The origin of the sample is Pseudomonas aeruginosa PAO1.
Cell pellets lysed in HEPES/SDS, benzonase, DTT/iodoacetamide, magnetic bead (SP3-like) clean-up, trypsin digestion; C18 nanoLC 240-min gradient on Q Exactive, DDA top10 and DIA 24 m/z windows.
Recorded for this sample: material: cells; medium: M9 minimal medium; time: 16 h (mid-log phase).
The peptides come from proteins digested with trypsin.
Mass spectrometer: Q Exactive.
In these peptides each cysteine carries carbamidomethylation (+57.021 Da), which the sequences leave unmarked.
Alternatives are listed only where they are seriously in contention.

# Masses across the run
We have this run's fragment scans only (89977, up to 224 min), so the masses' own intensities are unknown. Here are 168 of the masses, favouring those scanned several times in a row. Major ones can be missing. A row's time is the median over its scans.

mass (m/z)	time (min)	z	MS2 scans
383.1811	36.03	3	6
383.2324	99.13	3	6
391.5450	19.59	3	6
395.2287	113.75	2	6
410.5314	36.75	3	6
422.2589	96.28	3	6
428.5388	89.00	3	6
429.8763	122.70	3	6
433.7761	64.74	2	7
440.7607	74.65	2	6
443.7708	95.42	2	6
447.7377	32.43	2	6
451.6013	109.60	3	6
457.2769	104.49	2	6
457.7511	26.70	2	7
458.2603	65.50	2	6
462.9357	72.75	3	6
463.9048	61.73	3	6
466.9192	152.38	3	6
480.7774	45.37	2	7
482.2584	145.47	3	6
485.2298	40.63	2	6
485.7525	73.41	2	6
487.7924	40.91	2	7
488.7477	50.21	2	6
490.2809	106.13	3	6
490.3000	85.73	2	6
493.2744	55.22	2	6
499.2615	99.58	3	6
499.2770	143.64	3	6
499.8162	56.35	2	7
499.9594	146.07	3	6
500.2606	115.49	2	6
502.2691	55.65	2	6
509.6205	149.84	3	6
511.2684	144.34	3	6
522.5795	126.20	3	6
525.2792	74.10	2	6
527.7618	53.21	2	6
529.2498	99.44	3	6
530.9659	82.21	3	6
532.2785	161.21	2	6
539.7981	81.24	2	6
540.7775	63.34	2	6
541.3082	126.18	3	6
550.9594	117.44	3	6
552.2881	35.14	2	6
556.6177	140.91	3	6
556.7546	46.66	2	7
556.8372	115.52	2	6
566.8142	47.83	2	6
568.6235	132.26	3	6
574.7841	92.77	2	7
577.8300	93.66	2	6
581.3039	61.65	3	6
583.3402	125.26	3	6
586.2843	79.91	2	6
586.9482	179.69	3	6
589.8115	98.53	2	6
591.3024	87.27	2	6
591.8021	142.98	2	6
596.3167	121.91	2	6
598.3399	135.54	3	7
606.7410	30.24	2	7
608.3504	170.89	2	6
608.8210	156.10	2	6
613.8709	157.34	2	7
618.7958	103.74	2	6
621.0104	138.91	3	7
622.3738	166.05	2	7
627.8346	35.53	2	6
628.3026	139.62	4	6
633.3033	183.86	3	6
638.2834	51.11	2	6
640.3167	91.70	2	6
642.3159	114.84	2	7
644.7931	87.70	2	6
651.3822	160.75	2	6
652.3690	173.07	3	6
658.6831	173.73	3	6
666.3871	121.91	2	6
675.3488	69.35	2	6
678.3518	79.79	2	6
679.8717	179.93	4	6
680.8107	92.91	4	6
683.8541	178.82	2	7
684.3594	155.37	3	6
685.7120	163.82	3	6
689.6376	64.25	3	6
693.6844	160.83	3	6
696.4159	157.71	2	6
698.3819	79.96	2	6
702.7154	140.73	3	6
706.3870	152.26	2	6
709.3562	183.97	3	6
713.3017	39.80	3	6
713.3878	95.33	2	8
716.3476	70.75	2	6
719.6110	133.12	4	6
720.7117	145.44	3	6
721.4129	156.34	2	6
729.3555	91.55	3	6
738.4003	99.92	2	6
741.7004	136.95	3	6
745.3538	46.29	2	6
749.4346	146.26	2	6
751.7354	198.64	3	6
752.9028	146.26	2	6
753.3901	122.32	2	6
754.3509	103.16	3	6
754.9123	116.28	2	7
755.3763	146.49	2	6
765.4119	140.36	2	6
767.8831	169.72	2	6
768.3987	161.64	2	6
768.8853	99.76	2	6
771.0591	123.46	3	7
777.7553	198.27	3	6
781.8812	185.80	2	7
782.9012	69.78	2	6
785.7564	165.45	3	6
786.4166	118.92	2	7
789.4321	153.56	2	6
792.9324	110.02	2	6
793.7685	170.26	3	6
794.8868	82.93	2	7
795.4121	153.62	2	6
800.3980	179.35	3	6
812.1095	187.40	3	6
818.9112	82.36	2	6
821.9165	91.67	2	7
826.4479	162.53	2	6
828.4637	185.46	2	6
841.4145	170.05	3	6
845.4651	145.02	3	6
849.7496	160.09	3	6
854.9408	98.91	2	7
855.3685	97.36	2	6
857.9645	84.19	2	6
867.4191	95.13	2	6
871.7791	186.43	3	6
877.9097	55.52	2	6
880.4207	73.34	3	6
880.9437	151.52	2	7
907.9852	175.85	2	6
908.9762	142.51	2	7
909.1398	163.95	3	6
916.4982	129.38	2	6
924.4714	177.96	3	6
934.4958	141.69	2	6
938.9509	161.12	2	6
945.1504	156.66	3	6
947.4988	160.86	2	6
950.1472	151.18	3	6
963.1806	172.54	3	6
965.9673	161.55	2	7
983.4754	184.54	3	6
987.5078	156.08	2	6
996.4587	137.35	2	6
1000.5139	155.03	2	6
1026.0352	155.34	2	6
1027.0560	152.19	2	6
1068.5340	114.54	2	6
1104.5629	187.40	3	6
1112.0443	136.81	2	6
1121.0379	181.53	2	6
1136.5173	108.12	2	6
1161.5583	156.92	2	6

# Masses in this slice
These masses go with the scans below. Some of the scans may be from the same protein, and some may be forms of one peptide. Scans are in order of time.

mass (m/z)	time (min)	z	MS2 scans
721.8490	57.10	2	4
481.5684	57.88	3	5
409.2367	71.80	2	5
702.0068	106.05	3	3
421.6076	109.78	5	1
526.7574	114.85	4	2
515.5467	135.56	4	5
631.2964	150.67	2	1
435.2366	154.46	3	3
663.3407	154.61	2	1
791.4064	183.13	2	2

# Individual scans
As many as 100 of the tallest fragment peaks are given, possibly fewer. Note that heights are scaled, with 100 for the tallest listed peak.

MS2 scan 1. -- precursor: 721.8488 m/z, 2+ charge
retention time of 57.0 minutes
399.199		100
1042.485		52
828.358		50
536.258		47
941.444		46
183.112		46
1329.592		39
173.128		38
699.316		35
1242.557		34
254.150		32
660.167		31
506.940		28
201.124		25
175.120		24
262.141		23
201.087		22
Best match: ISAETLEYHHDK 99%
Fragment annotation:
262.141  y2
399.199  y3
536.258  y4
699.316  y5
828.358  y6
941.444  y7
1042.485  y8
1242.557  y10
1329.592  y11
201.124  b2
183.112  b2-H2O
254.150  b3-H2O
173.128  a2
201.087  int AE

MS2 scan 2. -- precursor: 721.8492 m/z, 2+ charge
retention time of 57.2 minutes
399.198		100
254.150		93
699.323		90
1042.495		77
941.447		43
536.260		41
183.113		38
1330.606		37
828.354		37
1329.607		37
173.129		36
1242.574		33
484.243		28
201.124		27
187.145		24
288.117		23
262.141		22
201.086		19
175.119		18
The same precursor as scan 1 and at about the same time. Recurring here: scan 1's y3, y4, y5, y6, y7, y8, y10 and y11.
Best match: ISAETLEYHHDK 99%
Fragment annotation:
262.141  y2
399.198  y3
536.260  y4
699.323  y5
828.354  y6
941.447  y7
1042.495  y8
1242.574  y10
1329.607  y11
201.124  b2
183.113  b2-H2O
254.150  b3-H2O
484.243  b5-H2O
173.129  a2
201.086  int AE
288.117  int SAE
1330.606  y11 M+1

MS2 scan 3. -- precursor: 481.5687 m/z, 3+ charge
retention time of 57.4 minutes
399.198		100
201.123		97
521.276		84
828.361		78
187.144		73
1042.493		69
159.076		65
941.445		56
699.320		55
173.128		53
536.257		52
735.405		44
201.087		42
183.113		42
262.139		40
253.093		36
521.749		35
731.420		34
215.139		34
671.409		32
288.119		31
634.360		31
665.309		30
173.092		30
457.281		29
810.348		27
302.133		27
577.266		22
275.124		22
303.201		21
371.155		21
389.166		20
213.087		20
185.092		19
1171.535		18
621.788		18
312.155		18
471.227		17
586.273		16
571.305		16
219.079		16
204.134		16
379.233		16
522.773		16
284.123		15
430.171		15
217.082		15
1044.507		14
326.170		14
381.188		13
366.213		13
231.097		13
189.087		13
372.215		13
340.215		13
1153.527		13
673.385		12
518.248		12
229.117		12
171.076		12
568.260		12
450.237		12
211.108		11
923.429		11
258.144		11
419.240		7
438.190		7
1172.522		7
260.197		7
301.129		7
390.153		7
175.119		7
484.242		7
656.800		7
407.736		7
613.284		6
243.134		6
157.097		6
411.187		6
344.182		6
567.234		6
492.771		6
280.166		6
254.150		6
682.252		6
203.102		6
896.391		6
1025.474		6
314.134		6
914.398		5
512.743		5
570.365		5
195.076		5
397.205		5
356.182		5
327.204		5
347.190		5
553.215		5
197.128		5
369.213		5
Same neutral mass as scan 2, at another charge and at about the same time. Shared peaks include scan 2's b2, y2, y3, y4, y5, y6, y7 and y8.
Best match: ISAETLEYHHDK 99%
Fragment annotation:
262.139  y2
399.198  y3
536.257  y4
699.320  y5
828.361  y6
941.445  y7
471.227  y7++
1042.493  y8
521.749  y8++
1171.535  y9
586.273  y9++
621.788  y10++
665.309  y11++
201.123  b2
1044.507  b9
381.188  y3-H2O
518.248  y4-H2O
810.348  y6-H2O
923.429  y7-H2O
1025.474  y8-NH3
512.743  y8-H2O++
1153.527  y9-H2O
577.266  y9-H2O++
183.113  b2-H2O
254.150  b3-H2O
484.242  b5-H2O
173.128  a2
159.076  int SA
173.092  int AE-CO
187.144  int TL-CO
197.128  int TL-H2O
201.087  int AE
203.102  int ET-CO
213.087  int ET-H2O
215.139  int TL
231.097  int ET
243.134  int LE
253.093  int HD
275.124  int HH
284.123  int AET-H2O
288.119  int SAE
301.129  int YH
302.133  int AET
326.170  int ETL-H2O
344.182  int ETL
389.166  int SAET
390.153  int HHD
430.171  int EYH
438.190  int YHH
553.215  int YHHD
567.234  int EYHH

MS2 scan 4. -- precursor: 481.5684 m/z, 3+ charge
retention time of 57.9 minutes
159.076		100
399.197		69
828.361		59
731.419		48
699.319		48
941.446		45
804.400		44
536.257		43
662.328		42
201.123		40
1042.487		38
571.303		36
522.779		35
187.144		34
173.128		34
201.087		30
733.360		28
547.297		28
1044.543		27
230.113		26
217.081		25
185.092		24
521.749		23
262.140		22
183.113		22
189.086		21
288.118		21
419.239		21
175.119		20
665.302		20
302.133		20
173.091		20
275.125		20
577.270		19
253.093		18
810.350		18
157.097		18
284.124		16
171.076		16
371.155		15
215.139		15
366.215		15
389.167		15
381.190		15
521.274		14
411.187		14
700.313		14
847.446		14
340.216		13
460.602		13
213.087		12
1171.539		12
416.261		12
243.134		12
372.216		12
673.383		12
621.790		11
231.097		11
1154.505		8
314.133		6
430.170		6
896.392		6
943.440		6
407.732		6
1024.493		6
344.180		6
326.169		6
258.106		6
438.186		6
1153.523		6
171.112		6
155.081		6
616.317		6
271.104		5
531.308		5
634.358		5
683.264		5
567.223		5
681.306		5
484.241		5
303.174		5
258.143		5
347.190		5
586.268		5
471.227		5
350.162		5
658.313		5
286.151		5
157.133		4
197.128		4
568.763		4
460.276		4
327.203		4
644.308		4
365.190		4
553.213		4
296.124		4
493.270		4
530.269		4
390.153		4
Same neutral mass as scan 1, at another charge. The peaks in common include that scan's b2, y2, y3, y4, y5, y6, y7 and y8.
Best match: ISAETLEYHHDK 99%
Fragment annotation:
262.140  y2
399.197  y3
536.257  y4
699.319  y5
350.162  y5++
828.361  y6
941.446  y7
471.227  y7++
1042.487  y8
521.749  y8++
1171.539  y9
586.268  y9++
621.790  y10++
665.302  y11++
201.123  b2
381.190  y3-H2O
681.306  y5-H2O
810.350  y6-H2O
1024.493  y8-H2O
1153.523  y9-H2O
1154.505  y9-NH3
577.270  y9-H2O++
183.113  b2-H2O
484.241  b5-H2O
173.128  a2
284.124  int AET-H2O
288.118  int SAE
302.133  int AET
326.169  int ETL-H2O
344.180  int ETL
389.167  int SAET
390.153  int HHD
430.170  int EYH
438.186  int YHH
553.213  int YHHD

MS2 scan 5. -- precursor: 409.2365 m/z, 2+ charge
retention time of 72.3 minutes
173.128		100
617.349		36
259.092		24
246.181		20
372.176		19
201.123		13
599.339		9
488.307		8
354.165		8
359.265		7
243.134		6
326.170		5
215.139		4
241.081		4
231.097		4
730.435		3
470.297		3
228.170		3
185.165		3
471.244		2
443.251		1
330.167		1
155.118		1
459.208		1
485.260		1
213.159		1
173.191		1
Best match: SLEEIVK 99%
Fragment annotation:
246.181  y2
359.265  y3
488.307  y4
617.349  y5
730.435  y6
201.123  b2
330.167  b3
459.208  b4
228.170  y2-H2O
470.297  y4-H2O
599.339  y5-H2O
173.128  a2
185.165  int IV-CO
213.159  int IV
215.139  int LE-CO
231.097  int EE-CO
241.081  int EE-H2O
243.134  int LE
259.092  int EE
354.165  int LEE-H2O
372.176  int LEE
471.244  int EEIV
485.260  int LEEI

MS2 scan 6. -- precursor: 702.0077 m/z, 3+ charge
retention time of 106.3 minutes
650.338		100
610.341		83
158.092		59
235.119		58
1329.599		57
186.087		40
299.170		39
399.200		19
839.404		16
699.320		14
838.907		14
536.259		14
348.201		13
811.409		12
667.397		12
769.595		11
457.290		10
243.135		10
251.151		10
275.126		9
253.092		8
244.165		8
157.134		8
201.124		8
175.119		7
Compared with scan 3, the neutral mass is about 661.32 Da heavier. The peaks in common include that scan's y3, y4 and y5.
Best match: NALEPHISAETLEYHHDK 90%
Fragment annotation:
399.200  y3
536.259  y4
699.320  y5
1329.599  y11
838.907  y14++
186.087  b2
299.170  b3
158.092  a2
348.201  int PHI
839.404  y14++ M+1

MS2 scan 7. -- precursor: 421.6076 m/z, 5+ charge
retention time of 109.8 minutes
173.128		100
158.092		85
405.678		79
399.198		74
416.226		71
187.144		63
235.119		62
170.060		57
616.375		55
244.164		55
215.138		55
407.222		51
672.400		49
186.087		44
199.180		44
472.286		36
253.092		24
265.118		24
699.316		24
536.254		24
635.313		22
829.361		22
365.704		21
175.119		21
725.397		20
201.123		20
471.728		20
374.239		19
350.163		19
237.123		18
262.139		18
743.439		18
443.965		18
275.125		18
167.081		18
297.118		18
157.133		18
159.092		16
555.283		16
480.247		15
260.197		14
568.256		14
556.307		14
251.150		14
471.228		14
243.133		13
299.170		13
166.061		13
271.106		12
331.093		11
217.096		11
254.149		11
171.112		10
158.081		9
Same neutral mass as scan 6, in a different charge state, but 3 min later. Recurring here: scan 6's b2, b3, y3, y4 and y5.
Best match: NALEPHISAETLEYHHDK 90%
Fragment annotation:
262.139  y2
399.198  y3
536.254  y4
699.316  y5
350.163  y5++
471.228  y7++
186.087  b2
299.170  b3
405.678  y6-H2O++
158.092  a2
635.313  int PHISAE

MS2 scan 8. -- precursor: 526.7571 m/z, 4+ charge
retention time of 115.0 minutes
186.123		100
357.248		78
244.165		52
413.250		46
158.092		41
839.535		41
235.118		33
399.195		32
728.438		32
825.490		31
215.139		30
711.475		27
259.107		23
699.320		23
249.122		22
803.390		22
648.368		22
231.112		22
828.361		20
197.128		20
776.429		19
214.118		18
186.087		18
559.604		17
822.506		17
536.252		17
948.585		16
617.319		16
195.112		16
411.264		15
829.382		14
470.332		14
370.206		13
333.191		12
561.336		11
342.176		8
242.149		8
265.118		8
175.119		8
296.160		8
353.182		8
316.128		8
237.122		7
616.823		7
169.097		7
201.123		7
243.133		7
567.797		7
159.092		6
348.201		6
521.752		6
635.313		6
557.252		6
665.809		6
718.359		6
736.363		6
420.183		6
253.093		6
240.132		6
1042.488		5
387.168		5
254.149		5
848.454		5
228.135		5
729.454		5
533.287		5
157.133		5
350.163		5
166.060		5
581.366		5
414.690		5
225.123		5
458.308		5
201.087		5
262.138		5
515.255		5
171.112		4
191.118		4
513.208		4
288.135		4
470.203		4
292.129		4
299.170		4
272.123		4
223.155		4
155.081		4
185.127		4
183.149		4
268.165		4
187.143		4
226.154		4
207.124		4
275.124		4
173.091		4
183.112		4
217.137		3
The same neutral mass as scan 6, at another charge, but 9 min later. Shared peaks include scan 6's b2, b3, y3, y4 and y5.
Best match: NALEPHISAETLEYHHDK 99%
Fragment annotation:
262.138  y2
399.195  y3
536.252  y4
699.320  y5
350.163  y5++
828.361  y6
414.690  y6++
1042.488  y8
521.752  y8++
559.604  y14+++
186.087  b2
299.170  b3
158.092  a2
Further peaks fit a co-eluting peptide: NVQLQIPLK, charge 2, m/z 526.83; its peaks: b2 214.118, b3 342.176, y3 357.248, y4 470.332, y6 711.475, y7 839.535

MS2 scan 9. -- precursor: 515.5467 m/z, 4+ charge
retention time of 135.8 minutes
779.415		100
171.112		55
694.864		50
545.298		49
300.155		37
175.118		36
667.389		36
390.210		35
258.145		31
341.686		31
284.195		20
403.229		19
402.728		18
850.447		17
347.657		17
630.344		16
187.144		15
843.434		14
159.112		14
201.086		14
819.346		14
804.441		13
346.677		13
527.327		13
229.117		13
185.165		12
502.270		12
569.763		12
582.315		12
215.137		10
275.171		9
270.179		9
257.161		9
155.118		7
Best match: no reliable match

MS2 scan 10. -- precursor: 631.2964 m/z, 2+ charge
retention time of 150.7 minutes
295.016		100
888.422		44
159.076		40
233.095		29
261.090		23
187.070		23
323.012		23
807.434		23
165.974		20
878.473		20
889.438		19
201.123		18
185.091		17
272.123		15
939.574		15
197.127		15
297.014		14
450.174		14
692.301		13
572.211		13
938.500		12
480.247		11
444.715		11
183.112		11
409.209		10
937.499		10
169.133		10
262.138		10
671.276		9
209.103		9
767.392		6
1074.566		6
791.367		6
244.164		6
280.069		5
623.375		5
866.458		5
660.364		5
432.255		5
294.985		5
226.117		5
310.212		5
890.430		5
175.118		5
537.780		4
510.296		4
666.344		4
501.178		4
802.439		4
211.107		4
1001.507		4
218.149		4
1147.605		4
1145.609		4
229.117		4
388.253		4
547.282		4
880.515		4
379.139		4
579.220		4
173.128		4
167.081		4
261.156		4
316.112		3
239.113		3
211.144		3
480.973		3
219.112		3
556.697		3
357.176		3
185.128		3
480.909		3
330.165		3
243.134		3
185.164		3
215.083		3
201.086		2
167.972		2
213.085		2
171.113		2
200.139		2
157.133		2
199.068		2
Best match: none found
Several fragments fit a peptide of similar m/z: DAESLEVAHAVTSVAFDK, charge 3, m/z 630.32; its peaks: b2 187.070, y2 262.138, b3 316.112, y3 409.209, y4 480.247, y6 666.344, y7 767.392, y8 866.458, y9 937.499

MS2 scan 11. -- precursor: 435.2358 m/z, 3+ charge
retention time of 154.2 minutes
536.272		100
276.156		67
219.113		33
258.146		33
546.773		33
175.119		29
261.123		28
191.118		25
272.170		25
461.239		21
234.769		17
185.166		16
Best match: AFELPPLPYEK 90%
Fragment annotation:
276.156  y2
536.272  y4
219.113  b2
461.239  b4
258.146  y2-H2O
191.118  a2
261.123  int PY

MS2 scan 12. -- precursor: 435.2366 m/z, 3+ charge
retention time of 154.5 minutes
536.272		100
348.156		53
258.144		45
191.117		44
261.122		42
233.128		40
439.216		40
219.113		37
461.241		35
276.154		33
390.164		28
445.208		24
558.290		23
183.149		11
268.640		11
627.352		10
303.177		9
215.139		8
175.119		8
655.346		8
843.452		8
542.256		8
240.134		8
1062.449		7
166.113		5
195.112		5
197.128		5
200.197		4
Same precursor as scan 11 and at about the same time. The peaks in common include scan 11's b2, b4, y2 and y4.
Best match: AFELPPLPYEK 99%
Fragment annotation:
276.154  y2
439.216  y3
536.272  y4
268.640  y4++
843.452  y7
219.113  b2
348.156  b3
461.241  b4
558.290  b5
655.346  b6
258.144  y2-H2O
191.117  a2
627.352  a6
195.112  int PP
233.128  int PY-CO
261.122  int PY
390.164  int PYE

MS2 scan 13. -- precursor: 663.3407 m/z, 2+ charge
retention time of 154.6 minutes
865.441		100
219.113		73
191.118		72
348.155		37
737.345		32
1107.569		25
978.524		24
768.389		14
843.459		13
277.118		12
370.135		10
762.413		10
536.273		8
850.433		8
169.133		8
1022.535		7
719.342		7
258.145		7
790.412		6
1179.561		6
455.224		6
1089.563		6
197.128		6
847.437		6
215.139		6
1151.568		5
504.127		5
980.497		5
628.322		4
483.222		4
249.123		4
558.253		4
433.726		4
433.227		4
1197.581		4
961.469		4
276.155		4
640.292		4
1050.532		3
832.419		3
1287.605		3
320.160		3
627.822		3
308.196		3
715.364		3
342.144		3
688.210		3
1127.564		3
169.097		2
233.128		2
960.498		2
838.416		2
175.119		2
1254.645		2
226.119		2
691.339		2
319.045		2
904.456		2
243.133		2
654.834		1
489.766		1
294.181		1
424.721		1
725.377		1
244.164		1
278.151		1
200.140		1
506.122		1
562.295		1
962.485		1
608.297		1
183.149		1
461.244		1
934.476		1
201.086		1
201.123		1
Best match: unknown

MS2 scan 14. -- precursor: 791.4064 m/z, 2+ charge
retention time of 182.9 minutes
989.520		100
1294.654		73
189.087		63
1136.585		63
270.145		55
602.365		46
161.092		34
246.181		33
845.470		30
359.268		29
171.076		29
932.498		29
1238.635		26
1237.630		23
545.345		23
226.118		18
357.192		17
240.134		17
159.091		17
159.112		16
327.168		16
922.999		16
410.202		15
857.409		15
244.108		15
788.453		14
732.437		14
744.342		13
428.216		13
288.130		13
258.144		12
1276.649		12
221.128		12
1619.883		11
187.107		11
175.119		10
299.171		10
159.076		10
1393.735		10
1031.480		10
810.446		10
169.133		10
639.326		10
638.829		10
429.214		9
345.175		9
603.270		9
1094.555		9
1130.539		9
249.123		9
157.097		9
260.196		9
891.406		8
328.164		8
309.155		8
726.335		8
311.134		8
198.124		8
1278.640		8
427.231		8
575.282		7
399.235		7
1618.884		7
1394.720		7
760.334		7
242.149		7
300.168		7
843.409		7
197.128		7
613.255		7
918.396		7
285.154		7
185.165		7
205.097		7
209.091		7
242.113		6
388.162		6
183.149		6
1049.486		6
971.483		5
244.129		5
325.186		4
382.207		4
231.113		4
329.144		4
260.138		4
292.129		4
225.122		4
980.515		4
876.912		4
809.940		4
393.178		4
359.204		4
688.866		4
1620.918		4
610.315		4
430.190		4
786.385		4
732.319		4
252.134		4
Best match: TSVGTFGSGWGWLVK 99%
Fragment annotation:
246.181  y2
359.268  y3
545.345  y4
602.365  y5
788.453  y6
845.470  y7
932.498  y8
989.520  y9
1136.585  y10
1237.630  y11
1294.654  y12
1393.735  y13
189.087  b2
345.175  b4
610.315  y11-H2O++
1276.649  y12-H2O
638.829  y12-H2O++
639.326  y12-NH3++
171.076  b2-H2O
270.145  b3-H2O
327.168  b4-H2O
428.216  b5-H2O
575.282  b6-H2O
161.092  a2
157.097  int VG
159.076  int GT
159.112  int SV-CO
187.107  int SV
205.097  int FG
221.128  int TF-CO
226.118  int SVG-H2O
231.113  int TF-H2O
240.134  int VGT-H2O
244.108  int GW
244.129  int SVG
249.123  int TF
258.144  int VGT
292.129  int FGS
300.168  int WL
357.192  int GWL
388.162  int GSGW
393.178  int TFGS
430.190  int WGW
159.091  imm(W)
1238.635  y11 M+1

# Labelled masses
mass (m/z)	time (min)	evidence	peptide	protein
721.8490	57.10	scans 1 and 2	ISAETLEYHHDK	sodB
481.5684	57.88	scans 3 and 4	ISAETLEYHHDK	sodB
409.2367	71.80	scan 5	SLEEIVK	sodB
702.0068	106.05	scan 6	NALEPHISAETLEYHHDK	sodB
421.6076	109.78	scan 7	NALEPHISAETLEYHHDK	sodB
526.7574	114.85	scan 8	NALEPHISAETLEYHHDK	sodB
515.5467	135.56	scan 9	unknown	-
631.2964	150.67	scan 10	unknown	-
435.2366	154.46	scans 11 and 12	AFELPPLPYEK	sodB
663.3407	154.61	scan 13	unknown	-
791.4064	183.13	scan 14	TSVGTFGSGWGWLVK	sodB

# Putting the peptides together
- Scans 1, 2, 3, 4, 5, 6, 7, 8, 11, 12 and 14: 5 peptides of Superoxide dismutase [Fe] (sodB, P53641). These scans cover residues 2-30, 52-58 and 114-128 of its 193 residues.